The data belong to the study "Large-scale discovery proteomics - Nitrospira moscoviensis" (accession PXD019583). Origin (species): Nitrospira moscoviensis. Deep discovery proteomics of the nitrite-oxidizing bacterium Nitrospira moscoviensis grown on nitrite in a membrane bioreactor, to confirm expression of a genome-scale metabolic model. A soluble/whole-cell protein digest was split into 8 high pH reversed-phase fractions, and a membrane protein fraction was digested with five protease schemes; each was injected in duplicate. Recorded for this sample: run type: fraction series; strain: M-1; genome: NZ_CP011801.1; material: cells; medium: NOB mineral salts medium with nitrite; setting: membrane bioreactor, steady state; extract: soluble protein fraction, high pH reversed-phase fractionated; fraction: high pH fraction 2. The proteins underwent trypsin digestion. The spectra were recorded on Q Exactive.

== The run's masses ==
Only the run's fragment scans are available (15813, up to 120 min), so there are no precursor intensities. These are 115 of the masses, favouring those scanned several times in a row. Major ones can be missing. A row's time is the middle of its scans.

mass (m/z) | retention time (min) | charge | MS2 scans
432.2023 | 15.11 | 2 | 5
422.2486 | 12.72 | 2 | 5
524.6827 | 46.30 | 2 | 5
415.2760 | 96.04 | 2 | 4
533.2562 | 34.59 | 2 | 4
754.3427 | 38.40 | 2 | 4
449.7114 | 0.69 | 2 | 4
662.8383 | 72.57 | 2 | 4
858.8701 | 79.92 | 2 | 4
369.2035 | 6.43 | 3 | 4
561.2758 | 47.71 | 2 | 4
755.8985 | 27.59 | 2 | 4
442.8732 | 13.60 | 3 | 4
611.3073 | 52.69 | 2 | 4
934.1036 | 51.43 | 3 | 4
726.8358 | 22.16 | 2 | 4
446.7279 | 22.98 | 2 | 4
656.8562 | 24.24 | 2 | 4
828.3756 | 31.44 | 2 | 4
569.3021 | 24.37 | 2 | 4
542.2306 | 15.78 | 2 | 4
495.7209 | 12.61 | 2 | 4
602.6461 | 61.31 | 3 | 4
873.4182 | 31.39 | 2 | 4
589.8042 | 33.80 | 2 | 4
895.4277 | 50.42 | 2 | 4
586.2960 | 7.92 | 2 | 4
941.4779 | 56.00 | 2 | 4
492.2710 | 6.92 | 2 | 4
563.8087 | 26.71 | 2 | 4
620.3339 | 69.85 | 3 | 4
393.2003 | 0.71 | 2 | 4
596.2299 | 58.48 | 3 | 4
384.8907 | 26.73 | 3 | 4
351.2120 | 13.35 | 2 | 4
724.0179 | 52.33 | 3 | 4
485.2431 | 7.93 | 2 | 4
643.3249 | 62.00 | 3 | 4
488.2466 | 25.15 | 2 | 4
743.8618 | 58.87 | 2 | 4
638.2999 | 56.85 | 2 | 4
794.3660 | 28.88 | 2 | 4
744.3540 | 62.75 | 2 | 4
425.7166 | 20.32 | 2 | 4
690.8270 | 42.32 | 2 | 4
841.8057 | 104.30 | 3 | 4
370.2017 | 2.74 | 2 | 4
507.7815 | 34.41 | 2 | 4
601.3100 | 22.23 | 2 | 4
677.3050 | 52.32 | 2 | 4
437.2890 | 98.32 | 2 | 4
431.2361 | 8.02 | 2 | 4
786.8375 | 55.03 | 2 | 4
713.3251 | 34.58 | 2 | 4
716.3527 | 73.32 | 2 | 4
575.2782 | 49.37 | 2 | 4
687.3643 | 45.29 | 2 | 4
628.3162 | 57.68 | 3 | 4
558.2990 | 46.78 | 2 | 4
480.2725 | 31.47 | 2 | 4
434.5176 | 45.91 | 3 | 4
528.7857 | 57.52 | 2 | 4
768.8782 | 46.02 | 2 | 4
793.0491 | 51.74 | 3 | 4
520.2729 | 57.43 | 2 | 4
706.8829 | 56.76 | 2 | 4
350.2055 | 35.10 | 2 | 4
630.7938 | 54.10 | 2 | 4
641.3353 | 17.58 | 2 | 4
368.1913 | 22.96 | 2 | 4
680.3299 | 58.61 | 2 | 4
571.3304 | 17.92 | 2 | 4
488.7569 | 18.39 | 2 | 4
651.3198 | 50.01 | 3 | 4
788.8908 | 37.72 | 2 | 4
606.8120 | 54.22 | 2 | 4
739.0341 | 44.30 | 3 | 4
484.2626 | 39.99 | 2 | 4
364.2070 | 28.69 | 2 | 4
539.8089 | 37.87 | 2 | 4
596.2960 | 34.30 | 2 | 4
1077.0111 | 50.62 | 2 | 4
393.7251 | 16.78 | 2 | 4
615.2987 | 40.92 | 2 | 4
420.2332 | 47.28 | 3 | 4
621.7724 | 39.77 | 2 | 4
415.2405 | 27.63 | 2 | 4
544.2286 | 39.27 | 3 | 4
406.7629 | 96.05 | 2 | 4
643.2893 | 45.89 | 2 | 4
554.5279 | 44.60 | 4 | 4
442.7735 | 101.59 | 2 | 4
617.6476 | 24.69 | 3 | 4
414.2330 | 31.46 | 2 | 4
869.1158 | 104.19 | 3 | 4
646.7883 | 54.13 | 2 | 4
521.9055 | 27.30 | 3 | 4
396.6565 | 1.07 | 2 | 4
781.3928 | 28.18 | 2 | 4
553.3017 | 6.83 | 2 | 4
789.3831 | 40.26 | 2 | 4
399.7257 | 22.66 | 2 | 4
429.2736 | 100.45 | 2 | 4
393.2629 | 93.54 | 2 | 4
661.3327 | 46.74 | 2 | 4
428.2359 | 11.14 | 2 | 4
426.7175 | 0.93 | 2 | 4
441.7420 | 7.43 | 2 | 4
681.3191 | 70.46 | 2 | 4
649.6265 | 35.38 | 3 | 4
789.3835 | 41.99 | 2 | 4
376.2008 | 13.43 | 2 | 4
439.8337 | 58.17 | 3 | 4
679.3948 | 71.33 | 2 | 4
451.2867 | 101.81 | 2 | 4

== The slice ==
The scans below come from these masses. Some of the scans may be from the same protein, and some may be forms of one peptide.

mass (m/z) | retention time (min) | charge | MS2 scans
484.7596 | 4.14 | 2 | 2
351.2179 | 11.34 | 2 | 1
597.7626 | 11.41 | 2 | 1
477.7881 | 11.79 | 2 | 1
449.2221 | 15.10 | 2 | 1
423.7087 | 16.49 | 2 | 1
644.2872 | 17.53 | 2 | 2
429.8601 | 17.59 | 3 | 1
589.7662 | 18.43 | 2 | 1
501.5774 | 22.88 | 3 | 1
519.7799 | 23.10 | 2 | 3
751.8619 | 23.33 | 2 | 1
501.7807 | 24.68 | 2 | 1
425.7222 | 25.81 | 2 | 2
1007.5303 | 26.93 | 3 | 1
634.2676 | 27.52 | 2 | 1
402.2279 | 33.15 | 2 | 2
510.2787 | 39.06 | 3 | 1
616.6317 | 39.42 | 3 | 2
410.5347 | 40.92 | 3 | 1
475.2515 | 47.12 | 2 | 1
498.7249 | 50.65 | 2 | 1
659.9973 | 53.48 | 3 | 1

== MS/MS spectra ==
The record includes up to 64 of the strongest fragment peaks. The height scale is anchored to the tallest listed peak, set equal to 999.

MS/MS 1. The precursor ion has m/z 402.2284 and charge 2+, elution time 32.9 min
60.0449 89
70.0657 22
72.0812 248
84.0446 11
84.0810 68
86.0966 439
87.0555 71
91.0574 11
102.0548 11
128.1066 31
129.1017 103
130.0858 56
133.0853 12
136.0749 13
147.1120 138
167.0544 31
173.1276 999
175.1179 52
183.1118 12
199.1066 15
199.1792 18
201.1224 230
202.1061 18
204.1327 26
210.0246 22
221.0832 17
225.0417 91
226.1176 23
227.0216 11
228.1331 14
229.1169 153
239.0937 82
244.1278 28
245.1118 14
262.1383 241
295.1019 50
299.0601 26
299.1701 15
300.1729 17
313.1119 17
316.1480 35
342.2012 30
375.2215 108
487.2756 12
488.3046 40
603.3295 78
Proposed sequence: SLDIIDK
Est. probability: 99%
Ion assignments:
ion	m/z
a_1	60.0449
immonium K-NH3	84.0810
immonium L/I	86.0966
y_1-H2O	129.1017
y_1-NH3	130.0858
y_1	147.1120
a_2	173.1276
b_2-H2O	183.1118
b_2	201.1224
int(LD)	229.1169
y_2-H2O	244.1278
y_2-NH3	245.1118
y_2	262.1383
b_3	316.1480
int(LDI)	342.2012
y_3	375.2215
y_4	488.3046
y_5	603.3295

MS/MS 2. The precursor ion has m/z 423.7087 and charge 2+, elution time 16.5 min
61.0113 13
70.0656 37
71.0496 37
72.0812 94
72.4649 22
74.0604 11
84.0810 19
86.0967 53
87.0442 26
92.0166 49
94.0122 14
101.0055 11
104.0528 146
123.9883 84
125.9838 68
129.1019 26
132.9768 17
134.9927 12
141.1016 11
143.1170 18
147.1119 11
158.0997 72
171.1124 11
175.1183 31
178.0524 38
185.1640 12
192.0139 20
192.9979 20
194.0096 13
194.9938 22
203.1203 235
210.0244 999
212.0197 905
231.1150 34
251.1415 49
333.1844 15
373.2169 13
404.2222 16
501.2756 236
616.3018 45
Proposed sequence: MVDPATGR
Est. probability: 99%
Ion assignments:
ion	m/z
immonium P	70.0656
immonium V	72.0812
immonium T	74.0604
immonium M	104.0528
y_1	175.1183
a_2	203.1203
b_2	231.1150
y_5++	251.1415
y_3	333.1844
y_4	404.2222
y_5	501.2756
y_6	616.3018

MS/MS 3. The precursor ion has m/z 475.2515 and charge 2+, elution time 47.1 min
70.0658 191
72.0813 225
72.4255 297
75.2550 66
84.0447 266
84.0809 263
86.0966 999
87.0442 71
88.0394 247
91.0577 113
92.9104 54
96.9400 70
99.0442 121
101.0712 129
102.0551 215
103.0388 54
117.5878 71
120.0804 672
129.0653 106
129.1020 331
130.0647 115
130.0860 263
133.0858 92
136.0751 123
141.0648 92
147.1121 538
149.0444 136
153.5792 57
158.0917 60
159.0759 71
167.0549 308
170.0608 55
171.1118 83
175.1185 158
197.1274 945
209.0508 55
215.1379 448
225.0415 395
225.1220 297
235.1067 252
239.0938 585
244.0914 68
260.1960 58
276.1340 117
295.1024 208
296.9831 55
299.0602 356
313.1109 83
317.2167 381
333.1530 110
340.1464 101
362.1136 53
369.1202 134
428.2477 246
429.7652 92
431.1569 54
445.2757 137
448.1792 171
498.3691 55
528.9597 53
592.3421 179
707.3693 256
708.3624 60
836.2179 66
Proposed sequence: ELDFQGIK
Est. probability: 99%
Ion assignments:
ion	m/z
immonium E-H2O	84.0447
immonium K-NH3	84.0809
immonium L/I	86.0966
immonium D	88.0394
immonium Q	101.0712
a_1	102.0551
immonium F	120.0804
y_1-H2O	129.1020
y_1-NH3	130.0860
y_1	147.1121
a_2	215.1379
b_2-H2O	225.1220
y_2	260.1960
y_3	317.2167
int(FQG)	333.1530
b_3-H2O	340.1464
y_4-NH3	428.2477
y_4	445.2757
int(DFQG)	448.1792
y_5	592.3421
y_6	707.3693

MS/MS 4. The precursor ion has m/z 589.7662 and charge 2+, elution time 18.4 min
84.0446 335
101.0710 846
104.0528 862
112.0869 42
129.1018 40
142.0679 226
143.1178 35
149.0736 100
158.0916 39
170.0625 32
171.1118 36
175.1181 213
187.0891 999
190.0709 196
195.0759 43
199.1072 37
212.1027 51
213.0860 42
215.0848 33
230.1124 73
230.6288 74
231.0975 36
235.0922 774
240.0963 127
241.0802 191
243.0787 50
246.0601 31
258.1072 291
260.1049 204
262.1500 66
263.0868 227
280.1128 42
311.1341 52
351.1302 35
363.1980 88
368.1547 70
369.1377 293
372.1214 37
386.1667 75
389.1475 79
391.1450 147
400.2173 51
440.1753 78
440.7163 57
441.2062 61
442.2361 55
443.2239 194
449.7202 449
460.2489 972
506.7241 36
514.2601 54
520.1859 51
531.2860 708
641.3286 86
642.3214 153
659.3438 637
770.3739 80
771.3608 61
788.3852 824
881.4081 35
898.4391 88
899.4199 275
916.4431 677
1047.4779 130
Proposed sequence: MMQEQAPTSR
Est. probability: 99%
Ion assignments:
ion	m/z
immonium E-H2O	84.0446
immonium Q	101.0710
immonium M	104.0528
immonium R-NH3	112.0869
y_1-NH3	158.0916
int(PT-CO)	171.1118
y_1	175.1181
int(PT)	199.1072
int(QE-CO)	230.1124
a_2	235.0922
int(QE-H2O)	240.0963
int(QE)	258.1072
int(MQ)	260.1049
y_2	262.1500
b_2	263.0868
y_3	363.1980
int(QEQ-H2O)	368.1547
int(QEQ)	386.1667
int(MQE)	389.1475
b_3	391.1450
y_4-H2O	442.2361
y_4-NH3	443.2239
y_8-H2O++	449.7202
y_4	460.2489
y_5-NH3	514.2601
b_4	520.1859
y_5	531.2860
y_6-H2O	641.3286
y_6-NH3	642.3214
y_6	659.3438
y_7-H2O	770.3739
y_7-NH3	771.3608
y_7	788.3852
y_8-H2O	898.4391
y_8-NH3	899.4199
y_8	916.4431
y_9	1047.4779

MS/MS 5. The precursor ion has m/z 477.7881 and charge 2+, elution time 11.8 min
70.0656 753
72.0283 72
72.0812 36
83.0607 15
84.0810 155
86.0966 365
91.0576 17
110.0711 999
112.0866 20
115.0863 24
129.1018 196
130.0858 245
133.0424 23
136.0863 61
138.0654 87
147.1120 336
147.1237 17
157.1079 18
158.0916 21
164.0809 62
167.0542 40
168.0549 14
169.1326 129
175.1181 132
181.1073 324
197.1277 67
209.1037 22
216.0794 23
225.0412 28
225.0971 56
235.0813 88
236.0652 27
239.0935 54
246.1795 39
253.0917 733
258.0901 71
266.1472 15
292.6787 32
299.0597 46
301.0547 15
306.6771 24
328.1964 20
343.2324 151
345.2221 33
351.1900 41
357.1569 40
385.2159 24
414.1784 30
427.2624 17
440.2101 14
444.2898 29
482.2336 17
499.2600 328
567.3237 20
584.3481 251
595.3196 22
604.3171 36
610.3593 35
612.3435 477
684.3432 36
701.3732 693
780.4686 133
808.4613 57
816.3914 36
Proposed sequence: RVENIPVK
Est. probability: 99%
Ion assignments:
ion	m/z
immonium P	70.0656
immonium V	72.0812
immonium K-NH3	84.0810
immonium L/I	86.0966
immonium R-NH3	112.0866
y_1-H2O	129.1018
y_1-NH3	130.0858
y_1	147.1120
y_2	246.1795
b_5++	306.6771
y_3	343.2324
b_3	385.2159
b_4-NH3	482.2336
b_4	499.2600
a_5	584.3481
b_5-NH3	595.3196
b_5	612.3435
a_7	780.4686
b_7	808.4613

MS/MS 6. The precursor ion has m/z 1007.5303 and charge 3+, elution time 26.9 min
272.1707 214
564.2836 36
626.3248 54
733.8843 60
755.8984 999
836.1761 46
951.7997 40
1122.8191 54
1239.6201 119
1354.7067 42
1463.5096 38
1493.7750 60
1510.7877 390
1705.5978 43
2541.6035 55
Proposed sequence: VLEDTVLKPEETRVETFTFPTPKDTK
Est. probability: 45%
Also possible: VSADVLAQVRHDLELLDIAGNPFSRER (prob. 10%)
Ion assignments under the best match:
ion	m/z
b_13++	755.8984
b_12	1354.7067
b_13-NH3	1493.7750
b_13	1510.7877

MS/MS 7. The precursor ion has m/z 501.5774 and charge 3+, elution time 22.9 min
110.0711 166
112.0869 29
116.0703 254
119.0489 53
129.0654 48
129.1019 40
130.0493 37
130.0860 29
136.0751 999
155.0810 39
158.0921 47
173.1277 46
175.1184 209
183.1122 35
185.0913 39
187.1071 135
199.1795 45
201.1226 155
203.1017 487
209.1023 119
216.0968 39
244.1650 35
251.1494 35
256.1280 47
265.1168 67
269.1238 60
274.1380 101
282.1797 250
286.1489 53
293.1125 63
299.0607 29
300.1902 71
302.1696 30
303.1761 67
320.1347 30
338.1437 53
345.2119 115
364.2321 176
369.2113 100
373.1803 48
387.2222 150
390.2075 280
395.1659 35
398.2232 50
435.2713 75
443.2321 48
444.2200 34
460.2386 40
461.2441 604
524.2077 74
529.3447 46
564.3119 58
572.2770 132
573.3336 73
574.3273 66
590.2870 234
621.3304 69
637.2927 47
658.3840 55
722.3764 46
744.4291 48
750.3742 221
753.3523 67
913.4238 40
Proposed sequence: IIHAEGEYEASQR
Est. probability: 99%
Ion assignments:
ion	m/z
immonium H	110.0711
immonium R-NH3	112.0869
immonium Y	136.0751
y_1-NH3	158.0921
y_1	175.1184
a_2	199.1795
int(HA)	209.1023
int(SQ)	216.0968
int(IH)	251.1494
int(EY-CO)	265.1168
y_2-NH3	286.1489
int(EY)	293.1125
y_2	303.1761
int(HAE-H2O)	320.1347
int(HAE)	338.1437
b_3	364.2321
y_3-NH3	373.1803
y_3	390.2075
int(HAEG)	395.1659
b_4	435.2713
y_4-H2O	443.2321
y_4-NH3	444.2200
y_4	461.2441
b_5	564.3119
y_5-H2O	572.2770
y_5	590.2870
b_6	621.3304
a_7	722.3764
b_7	750.3742
y_6	753.3523

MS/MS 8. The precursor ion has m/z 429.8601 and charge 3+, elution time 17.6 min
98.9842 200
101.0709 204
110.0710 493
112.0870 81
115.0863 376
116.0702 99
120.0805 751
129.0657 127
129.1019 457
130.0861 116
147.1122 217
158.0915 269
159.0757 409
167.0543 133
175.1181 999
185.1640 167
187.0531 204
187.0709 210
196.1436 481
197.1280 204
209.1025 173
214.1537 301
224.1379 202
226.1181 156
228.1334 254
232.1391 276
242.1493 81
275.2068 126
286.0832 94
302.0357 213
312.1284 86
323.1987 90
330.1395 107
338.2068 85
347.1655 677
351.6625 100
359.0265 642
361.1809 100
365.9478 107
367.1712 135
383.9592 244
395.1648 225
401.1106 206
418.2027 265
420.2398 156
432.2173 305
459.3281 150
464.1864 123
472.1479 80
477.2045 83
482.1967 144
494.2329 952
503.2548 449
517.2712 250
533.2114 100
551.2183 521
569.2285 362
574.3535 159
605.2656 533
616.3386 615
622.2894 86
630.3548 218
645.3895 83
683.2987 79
Proposed sequence: DAAHSSPQFGDR
Est. probability: 99%
Ion assignments:
ion	m/z
immonium Q	101.0709
immonium H	110.0710
immonium R-NH3	112.0870
immonium F	120.0805
y_1-NH3	158.0915
a_2	159.0757
y_1	175.1181
b_2	187.0709
int(AH)	209.1025
int(PQ)	226.1181
int(HSS)	312.1284
y_3-NH3	330.1395
y_3	347.1655
y_6-NH3++	351.6625
a_4	367.1712
b_4	395.1648
b_5-H2O	464.1864
y_4-NH3	477.2045
b_5	482.1967
y_4	494.2329
b_6-H2O	551.2183
b_6	569.2285
y_5-NH3	605.2656
y_5	622.2894

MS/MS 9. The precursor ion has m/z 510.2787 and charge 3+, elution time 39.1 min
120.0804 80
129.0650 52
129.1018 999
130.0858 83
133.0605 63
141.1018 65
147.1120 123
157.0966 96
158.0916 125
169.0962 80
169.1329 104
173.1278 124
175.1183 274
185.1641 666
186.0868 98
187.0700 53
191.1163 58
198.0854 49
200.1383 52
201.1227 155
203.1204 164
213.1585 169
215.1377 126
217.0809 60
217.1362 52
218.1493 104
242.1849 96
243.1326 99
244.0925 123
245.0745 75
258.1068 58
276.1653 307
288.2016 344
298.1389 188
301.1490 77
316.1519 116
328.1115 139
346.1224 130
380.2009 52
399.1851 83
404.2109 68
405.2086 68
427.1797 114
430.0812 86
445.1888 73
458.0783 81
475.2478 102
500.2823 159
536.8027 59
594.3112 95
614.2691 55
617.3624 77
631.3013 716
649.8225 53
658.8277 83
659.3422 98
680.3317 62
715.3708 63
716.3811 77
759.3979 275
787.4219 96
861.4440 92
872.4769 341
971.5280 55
Proposed sequence: VLEDTVLKPEETR
Est. probability: 99%
Ion assignments:
ion	m/z
y_1-NH3	158.0916
y_1	175.1183
a_2	185.1641
b_2	213.1585
y_2	276.1653
y_5++	316.1519
int(EDT-H2O)	328.1115
int(EDT)	346.1224
y_6++	380.2009
y_3	405.2086
int(EDTV)	445.1888
y_9++	536.8027
y_10++	594.3112
y_5-NH3	614.2691
y_5	631.3013
y_11-H2O++	649.8225
y_11++	658.8277
y_12++	715.3708
y_6	759.3979
y_7	872.4769
y_8	971.5280

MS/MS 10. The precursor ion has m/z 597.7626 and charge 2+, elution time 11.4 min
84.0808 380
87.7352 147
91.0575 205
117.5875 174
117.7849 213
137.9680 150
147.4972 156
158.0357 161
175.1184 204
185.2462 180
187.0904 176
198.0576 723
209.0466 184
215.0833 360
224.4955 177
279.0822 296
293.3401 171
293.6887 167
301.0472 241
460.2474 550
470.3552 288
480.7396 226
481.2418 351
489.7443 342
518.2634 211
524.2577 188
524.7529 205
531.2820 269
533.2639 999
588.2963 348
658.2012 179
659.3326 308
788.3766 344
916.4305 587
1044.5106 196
Against scan 4, the neutral mass is about 15.99 Da heavier. The peaks in common include that scan's y_1, y_4, y_5, y_6, y_7 and y_8. Moved by the same mass: that scan's b_2 to 279.0822.
Proposed sequence: M(+15.99)MQEQAPTSR
Est. probability: 65%
Also possible: MM(+15.99)QEQAPTSR (prob. 35%)
Ion assignments under the best match:
ion	m/z
y_1	175.1184
b_2-CH4SO	215.0833
b_2	279.0822
y_4	460.2474
y_9++	524.2577
y_5	531.2820
y_6	659.3326
y_7	788.3766
y_8	916.4305

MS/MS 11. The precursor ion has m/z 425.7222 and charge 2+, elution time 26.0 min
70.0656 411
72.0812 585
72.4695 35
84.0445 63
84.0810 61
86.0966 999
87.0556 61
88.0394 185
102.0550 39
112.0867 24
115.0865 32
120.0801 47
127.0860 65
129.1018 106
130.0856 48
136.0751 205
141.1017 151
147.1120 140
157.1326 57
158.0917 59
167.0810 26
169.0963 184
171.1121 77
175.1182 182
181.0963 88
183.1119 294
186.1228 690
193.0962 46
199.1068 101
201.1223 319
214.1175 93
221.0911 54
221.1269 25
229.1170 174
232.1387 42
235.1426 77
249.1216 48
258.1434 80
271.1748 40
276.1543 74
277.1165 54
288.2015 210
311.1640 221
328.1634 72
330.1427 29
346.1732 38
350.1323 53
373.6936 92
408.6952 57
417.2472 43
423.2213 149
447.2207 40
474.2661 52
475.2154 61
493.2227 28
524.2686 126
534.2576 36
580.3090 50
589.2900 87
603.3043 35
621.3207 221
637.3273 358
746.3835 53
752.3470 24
Proposed sequence: NVGYELR
Est. probability: 90%
Ion assignments:
ion	m/z
immonium V	72.0812
immonium E-H2O	84.0445
immonium L/I	86.0966
a_1	87.0556
immonium E	102.0550
immonium R-NH3	112.0867
immonium Y	136.0751
y_1-NH3	158.0917
y_1	175.1182
a_2	186.1228
int(GY-CO)	193.0962
b_2	214.1175
int(GY)	221.0911
y_2-NH3	271.1748
y_2	288.2015
int(GYE)	350.1323
y_3	417.2472
y_4	580.3090
y_5	637.3273

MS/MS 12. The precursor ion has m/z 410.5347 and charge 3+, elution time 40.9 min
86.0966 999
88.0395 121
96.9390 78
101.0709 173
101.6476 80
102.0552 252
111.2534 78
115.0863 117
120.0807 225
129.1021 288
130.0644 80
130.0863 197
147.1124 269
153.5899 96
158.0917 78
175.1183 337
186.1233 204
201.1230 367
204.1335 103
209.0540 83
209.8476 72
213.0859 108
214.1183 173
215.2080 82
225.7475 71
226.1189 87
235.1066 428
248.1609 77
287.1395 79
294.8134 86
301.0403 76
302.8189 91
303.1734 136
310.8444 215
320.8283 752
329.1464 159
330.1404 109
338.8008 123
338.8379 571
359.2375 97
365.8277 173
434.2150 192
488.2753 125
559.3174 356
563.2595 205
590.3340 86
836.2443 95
Proposed sequence: NVDLPQEMQR
Est. probability: 99%
Ion assignments:
ion	m/z
immonium L/I	86.0966
immonium D	88.0395
immonium Q	101.0709
immonium E	102.0552
y_1-NH3	158.0917
y_1	175.1183
a_2	186.1233
b_2	214.1183
y_2	303.1734
b_3	329.1464
y_3	434.2150
y_4	563.2595

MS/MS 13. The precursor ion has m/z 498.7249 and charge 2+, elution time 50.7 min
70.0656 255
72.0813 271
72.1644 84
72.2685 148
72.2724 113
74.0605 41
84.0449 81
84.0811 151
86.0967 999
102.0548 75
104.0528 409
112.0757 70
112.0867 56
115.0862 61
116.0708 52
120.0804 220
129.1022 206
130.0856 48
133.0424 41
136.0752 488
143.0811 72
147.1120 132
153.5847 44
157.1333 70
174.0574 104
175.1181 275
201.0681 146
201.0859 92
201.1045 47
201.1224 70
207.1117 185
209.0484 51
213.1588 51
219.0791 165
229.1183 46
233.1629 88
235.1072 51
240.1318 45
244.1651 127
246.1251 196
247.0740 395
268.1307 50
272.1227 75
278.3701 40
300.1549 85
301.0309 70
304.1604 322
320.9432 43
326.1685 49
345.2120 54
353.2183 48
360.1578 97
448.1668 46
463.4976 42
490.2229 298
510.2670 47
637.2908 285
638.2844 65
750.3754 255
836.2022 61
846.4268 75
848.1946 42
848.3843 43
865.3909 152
Proposed sequence: MDLFGEER
Est. probability: 99%
Ion assignments:
ion	m/z
immonium E-H2O	84.0449
immonium L/I	86.0967
immonium E	102.0548
immonium M	104.0528
immonium R-NH3	112.0867
immonium F	120.0804
y_1	175.1181
int(DL-CO)	201.1224
a_2	219.0791
int(DL)	229.1183
b_2	247.0740
y_2	304.1604
b_3	360.1578
y_4	490.2229
y_5	637.2908
y_6	750.3754

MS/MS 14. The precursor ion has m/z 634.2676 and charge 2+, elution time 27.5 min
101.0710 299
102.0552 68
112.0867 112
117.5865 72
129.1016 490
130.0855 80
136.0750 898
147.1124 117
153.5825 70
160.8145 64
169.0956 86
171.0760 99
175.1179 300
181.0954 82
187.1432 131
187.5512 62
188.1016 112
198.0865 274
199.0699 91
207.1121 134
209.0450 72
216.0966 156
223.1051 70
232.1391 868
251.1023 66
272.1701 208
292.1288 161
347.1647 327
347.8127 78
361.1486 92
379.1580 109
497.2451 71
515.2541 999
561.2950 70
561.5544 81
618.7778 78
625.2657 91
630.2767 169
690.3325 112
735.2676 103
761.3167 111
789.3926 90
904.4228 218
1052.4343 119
Proposed sequence: QSYQMDPAN(+0.98)GR
Est. probability: 99%
Ion assignments:
ion	m/z
a_1	101.0710
immonium R-NH3	112.0867
immonium Y	136.0750
int(PA)	169.0956
y_1	175.1179
a_2	188.1016
b_2-H2O	198.0865
b_2-NH3	199.0699
b_2	216.0966
int(SY-CO)	223.1051
y_2	232.1391
int(SY)	251.1023
int(YQ)	292.1288
y_3	347.1647
b_3-H2O	361.1486
b_3	379.1580
y_5	515.2541
precursor-H2O++	625.2657
y_6	630.2767
b_6-H2O	735.2676
y_7	761.3167
y_9	1052.4343

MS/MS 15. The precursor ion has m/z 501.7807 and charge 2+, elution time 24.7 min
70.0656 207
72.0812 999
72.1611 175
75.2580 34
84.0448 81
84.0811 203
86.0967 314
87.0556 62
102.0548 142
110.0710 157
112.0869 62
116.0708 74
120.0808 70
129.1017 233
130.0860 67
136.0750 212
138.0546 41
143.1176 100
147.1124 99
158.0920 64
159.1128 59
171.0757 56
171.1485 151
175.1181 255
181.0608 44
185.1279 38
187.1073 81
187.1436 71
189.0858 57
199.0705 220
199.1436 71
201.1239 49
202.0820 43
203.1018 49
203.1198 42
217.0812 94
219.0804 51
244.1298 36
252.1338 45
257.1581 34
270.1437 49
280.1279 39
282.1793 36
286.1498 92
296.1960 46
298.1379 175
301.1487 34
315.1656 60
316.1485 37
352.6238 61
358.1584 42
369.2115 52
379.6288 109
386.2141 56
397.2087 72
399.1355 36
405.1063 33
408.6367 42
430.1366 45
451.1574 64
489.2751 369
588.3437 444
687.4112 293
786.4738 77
Proposed sequence: ESVVVTNVR
Est. probability: 99%
Ion assignments:
ion	m/z
immonium V	72.0812
immonium E-H2O	84.0448
immonium N	87.0556
a_1	102.0548
immonium R-NH3	112.0869
y_1-NH3	158.0920
int(SV-CO)	159.1128
int(VV-CO)	171.1485
y_1	175.1181
int(SV)	187.1073
a_2	189.0858
b_2-H2O	199.0705
int(VV)	199.1436
int(VT)	201.1239
b_2	217.0812
y_2-NH3	257.1581
b_3-H2O	298.1379
int(VTN)	315.1656
b_3	316.1485
b_4-H2O	397.2087
y_4	489.2751
y_5	588.3437
y_6	687.4112
y_7	786.4738

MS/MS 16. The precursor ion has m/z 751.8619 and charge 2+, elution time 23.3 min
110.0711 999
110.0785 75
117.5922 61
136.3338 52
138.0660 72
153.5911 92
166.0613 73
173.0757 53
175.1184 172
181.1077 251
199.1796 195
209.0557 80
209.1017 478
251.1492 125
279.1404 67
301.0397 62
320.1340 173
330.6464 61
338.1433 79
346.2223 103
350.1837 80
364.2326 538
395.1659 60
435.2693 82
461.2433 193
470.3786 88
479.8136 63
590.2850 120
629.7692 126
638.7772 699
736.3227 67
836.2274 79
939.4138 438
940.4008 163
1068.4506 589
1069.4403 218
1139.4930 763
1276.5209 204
Same neutral mass as scan 7, at another charge and at about the same time. Shared peaks include scan 7's b_3, b_4, y_1, y_4 and y_5.
Proposed sequence: IIHAEGEYEASQR
Est. probability: 99%
Ion assignments:
ion	m/z
immonium H	110.0711
y_1	175.1184
int(HA-CO)	181.1077
a_2	199.1796
int(HA)	209.1017
int(IH)	251.1492
int(HAE-H2O)	320.1340
int(HAE)	338.1433
b_3-H2O	346.2223
b_3	364.2326
int(HAEG)	395.1659
b_4	435.2693
y_4	461.2433
y_5	590.2850
y_11-H2O++	629.7692
y_11++	638.7772
y_6-NH3	736.3227
y_8	939.4138
y_9	1068.4506
y_10	1139.4930

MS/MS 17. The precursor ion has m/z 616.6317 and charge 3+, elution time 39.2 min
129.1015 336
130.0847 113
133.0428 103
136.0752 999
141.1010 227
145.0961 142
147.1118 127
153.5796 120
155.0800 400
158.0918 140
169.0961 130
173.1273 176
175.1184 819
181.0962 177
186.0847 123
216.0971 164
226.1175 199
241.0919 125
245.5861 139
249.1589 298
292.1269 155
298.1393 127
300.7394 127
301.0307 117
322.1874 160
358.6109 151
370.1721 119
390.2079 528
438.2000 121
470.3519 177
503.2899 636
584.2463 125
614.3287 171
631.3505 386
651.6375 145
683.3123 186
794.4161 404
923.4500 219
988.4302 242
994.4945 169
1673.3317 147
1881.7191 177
Proposed sequence: VGAENQTGPAEYQISQR
Est. probability: 90%
Ion assignments:
ion	m/z
a_2	129.1015
immonium Y	136.0752
int(PA-CO)	141.1010
int(GP)	155.0800
y_1-NH3	158.0918
int(PA)	169.0961
y_1	175.1184
int(SQ)	216.0971
int(GPA)	226.1175
int(YQ)	292.1269
int(PAE)	298.1393
y_3	390.2079
y_4	503.2899
y_5-NH3	614.3287
y_5	631.3505
y_6	794.4161
y_7	923.4500
y_8	994.4945

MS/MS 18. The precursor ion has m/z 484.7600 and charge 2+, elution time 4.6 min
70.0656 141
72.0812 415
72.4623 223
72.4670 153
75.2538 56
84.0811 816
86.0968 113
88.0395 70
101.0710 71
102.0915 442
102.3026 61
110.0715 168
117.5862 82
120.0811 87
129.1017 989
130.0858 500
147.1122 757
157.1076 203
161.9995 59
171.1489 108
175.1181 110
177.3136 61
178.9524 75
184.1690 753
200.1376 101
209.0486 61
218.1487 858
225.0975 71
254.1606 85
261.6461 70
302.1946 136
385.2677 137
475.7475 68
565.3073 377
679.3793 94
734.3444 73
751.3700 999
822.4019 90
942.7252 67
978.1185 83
Proposed sequence: RPPVDADAK
Est. probability: 99%
Ion assignments:
ion	m/z
immonium P	70.0656
immonium V	72.0812
immonium K-NH3	84.0811
immonium D	88.0395
y_1-H2O	129.1017
y_1-NH3	130.0858
y_1	147.1122
y_2-H2O	200.1376
y_2	218.1487
b_2	254.1606
b_5	565.3073
b_7-NH3	734.3444
b_7	751.3700
b_8	822.4019

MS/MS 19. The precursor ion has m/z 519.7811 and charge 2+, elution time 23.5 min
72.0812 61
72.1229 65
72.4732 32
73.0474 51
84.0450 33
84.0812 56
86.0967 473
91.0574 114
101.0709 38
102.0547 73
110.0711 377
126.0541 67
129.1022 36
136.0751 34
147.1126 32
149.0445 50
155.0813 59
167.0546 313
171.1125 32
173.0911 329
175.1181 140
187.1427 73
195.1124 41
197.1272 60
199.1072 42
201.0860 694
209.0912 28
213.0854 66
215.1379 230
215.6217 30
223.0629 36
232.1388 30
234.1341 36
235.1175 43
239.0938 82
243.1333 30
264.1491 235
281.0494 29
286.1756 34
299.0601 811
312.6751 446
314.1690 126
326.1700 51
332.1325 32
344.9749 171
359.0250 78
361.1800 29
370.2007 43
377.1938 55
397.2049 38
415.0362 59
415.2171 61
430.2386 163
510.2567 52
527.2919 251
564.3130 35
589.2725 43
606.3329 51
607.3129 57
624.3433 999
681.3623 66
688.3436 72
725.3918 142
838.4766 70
Proposed sequence: AELTPPPGTR
Est. probability: 99%
Ion assignments:
ion	m/z
immonium E-H2O	84.0450
immonium L/I	86.0967
immonium E	102.0547
int(PG)	155.0813
int(TP-CO)	171.1125
a_2	173.0911
y_1	175.1181
int(LT-CO)	187.1427
int(PP)	195.1124
int(LT-H2O)	197.1272
int(TP)	199.1072
b_2	201.0860
int(LT)	215.1379
int(EL)	243.1333
y_5++	264.1491
a_3	286.1756
y_6++	312.6751
b_3	314.1690
b_4-H2O	397.2049
b_4	415.2171
y_4	430.2386
y_5	527.2919
y_6-H2O	606.3329
y_6-NH3	607.3129
y_6	624.3433
y_7	725.3918
y_8	838.4766

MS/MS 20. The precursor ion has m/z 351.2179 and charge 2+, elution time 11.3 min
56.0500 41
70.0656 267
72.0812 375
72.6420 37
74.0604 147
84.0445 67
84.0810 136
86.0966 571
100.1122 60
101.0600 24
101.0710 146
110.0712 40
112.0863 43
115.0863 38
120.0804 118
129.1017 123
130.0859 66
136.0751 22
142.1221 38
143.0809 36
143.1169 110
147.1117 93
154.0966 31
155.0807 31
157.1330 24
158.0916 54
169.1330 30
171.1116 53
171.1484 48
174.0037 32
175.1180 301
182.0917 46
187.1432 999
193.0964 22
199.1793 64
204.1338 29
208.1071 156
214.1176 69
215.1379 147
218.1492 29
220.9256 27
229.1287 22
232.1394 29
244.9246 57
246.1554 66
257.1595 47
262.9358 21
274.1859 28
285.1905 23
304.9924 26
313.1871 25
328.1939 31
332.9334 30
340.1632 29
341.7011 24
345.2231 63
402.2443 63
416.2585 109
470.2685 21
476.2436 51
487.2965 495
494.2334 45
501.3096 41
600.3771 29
Proposed sequence: TLAAAVR
Est. probability: 99%
Ion assignments:
ion	m/z
immonium V	72.0812
a_1	74.0604
immonium L/I	86.0966
immonium R-NH3	112.0863
int(AA-CO)	115.0863
int(AA)	143.0809
int(AV-CO)	143.1169
y_1-NH3	158.0916
int(AV)	171.1116
y_1	175.1180
a_2	187.1432
int(AAA)	214.1176
b_2	215.1379
y_2-NH3	257.1595
y_2	274.1859
int(AAAV)	313.1871
y_3-NH3	328.1939
y_3	345.2231
y_4	416.2585
y_5-NH3	470.2685
y_5	487.2965
y_6	600.3771

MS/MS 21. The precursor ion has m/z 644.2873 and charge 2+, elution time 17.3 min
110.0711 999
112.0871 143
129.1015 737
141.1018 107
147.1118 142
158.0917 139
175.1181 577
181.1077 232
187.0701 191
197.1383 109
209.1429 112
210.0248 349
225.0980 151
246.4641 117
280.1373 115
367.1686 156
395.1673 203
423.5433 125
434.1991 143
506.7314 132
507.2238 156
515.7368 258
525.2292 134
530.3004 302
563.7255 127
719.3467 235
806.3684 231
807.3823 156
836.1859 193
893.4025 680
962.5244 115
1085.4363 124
The same neutral mass as scan 8, in a different charge state and at about the same time. Shared peaks include that scan's b_2, b_4 and y_1.
Proposed sequence: DAAHSSPQFGDR
Est. probability: 99%
Ion assignments:
ion	m/z
immonium H	110.0711
immonium R-NH3	112.0871
y_1-NH3	158.0917
y_1	175.1181
b_2	187.0701
int(HS)	225.0980
int(AAH)	280.1373
a_4	367.1686
b_4	395.1673
y_9-H2O++	506.7314
y_9-NH3++	507.2238
y_9++	515.7368
y_6	719.3467
y_7	806.3684
y_8	893.4025

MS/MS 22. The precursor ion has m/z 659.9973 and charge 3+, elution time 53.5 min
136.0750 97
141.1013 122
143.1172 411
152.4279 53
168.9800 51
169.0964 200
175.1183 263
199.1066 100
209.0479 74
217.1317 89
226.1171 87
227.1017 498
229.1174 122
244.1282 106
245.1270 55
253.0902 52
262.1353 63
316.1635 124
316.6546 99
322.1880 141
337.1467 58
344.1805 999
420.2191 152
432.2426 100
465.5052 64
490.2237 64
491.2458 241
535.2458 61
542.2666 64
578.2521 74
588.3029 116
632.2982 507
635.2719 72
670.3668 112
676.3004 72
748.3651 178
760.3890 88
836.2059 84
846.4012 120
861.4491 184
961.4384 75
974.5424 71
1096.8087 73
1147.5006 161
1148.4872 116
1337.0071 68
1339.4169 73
Proposed sequence: (-17.03)-QLTDHGIIIEDKPDGTSR
Est. probability: 99%
Ion assignments:
ion	m/z
y_1	175.1183
y_2-NH3	245.1270
y_6++	316.6546
y_4	420.2191
y_5	535.2458
b_5	578.2521
y_6	632.2982
b_6	635.2719
b_7	748.3651
y_7	760.3890
b_8	861.4491
b_9	974.5424

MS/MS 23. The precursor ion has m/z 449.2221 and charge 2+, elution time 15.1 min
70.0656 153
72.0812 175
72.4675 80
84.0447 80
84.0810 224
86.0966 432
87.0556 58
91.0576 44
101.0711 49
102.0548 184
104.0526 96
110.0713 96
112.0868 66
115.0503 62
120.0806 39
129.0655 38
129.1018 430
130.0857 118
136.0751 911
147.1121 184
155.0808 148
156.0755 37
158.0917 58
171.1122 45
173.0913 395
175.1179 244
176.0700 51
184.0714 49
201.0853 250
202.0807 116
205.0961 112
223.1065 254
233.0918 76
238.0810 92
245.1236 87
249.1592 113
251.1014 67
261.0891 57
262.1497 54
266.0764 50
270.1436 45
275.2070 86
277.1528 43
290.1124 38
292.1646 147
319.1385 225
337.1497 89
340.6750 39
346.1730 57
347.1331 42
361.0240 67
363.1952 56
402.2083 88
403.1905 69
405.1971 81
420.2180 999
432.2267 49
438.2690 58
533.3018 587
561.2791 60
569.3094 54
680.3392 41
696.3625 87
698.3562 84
Proposed sequence: GGSYLGTSR
Est. probability: 99%
Ion assignments:
ion	m/z
immonium L/I	86.0966
a_2	87.0556
immonium R-NH3	112.0868
b_2	115.0503
immonium Y	136.0751
y_1-NH3	158.0917
int(LG)	171.1122
y_1	175.1179
b_3-H2O	184.0714
b_3	202.0807
int(SY-CO)	223.1065
int(SY-H2O)	233.0918
y_2-NH3	245.1236
int(YL-CO)	249.1592
int(SY)	251.1014
y_2	262.1497
int(YL)	277.1528
y_3-NH3	346.1730
b_4-H2O	347.1331
y_3	363.1952
y_4-H2O	402.2083
y_4-NH3	403.1905
y_4	420.2180
y_5	533.3018
y_6	696.3625

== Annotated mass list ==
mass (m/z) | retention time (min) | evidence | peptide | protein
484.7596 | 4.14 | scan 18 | RPPVDADAK | ABC-type transport system, ATPase component (A0A0K2G9F7)
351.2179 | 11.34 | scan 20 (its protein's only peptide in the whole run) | TLAAAVR | Haem-binding uptake Tiki superfamily ChaN domain-containing protein (A0A0K2G6V1) (rests on one peptide)
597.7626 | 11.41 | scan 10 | M(+15.99)MQEQAPTSR (site uncertain) | dop
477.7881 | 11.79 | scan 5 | RVENIPVK | Cytochrome c-552/4 domain-containing protein (A0A0K2GGD7)
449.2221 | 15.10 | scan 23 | GGSYLGTSR | pfp
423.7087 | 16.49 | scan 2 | MVDPATGR | pfp
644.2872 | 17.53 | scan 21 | DAAHSSPQFGDR | hemB
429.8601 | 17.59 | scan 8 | DAAHSSPQFGDR | hemB
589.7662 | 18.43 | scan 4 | MMQEQAPTSR | dop
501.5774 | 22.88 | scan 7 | IIHAEGEYEASQR | Protein QmcA (A0A0K2G754)
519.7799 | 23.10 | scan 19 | AELTPPPGTR | dop
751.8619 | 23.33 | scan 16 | IIHAEGEYEASQR | Protein QmcA (A0A0K2G754)
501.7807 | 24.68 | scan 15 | ESVVVTNVR | trmE
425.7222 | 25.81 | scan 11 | NVGYELR | pfp
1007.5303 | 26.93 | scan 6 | VLEDTVLKPEETRVETFTFPTPKDTK (only a guess) | Cytochrome c-552/4 domain-containing protein (A0A0K2GGD7), if the peptide is right
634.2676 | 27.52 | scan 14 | QSYQMDPAN(+0.98)GR | hemB
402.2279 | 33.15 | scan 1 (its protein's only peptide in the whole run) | SLDIIDK | Thiamine-binding protein domain-containing protein (A0A0K2GB19) (rests on one peptide)
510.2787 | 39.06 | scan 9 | VLEDTVLKPEETR | Cytochrome c-552/4 domain-containing protein (A0A0K2GGD7)
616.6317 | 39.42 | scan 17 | VGAENQTGPAEYQISQR | dop
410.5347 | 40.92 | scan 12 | NVDLPQEMQR | Protein QmcA (A0A0K2G754)
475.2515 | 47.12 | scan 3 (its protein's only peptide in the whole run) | ELDFQGIK | glmM (rests on one peptide)
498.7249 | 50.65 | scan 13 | MDLFGEER | trmE
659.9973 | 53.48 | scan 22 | (-17.03)-QLTDHGIIIEDKPDGTSR | cysS

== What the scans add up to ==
- Scans 2, 11 and 23: 3 peptides of Pyrophosphate--fructose 6-phosphate 1-phosphotransferase (pfp, A0A0K2GGX4). These scans cover residues 71-79, 299-305 and 352-359 of its 416 residues.
- Scans 4, 10, 17 and 19: 3 peptides of Pup deamidase/depupylase (dop, A0A0K2GGI6). These scans cover residues 1-10, 192-208 and 424-433 of its 500 residues.
- Scans 5 and 9: 2 peptides of Cytochrome c-552/4 domain-containing protein (NITMOv2_3614, A0A0K2GGD7). These scans cover residues 356-368 and 425-432 of its 432 residues. Scan 6 may belong here too.
- Scans 7, 12 and 16: 2 peptides of Protein QmcA (NITMOv2_0375, A0A0K2G754). These scans cover residues 164-173 and 189-201 of its 254 residues.
- Scans 8, 14 and 21: 2 peptides of Delta-aminolevulinic acid dehydratase (hemB, A0A0K2GB49). These scans cover residues 206-228 of its 323 residues.
- Scans 13 and 15: 2 peptides of tRNA modification GTPase MnmE (trmE, A0A0K2G715). These scans cover residues 350-357 and 404-412 of its 475 residues.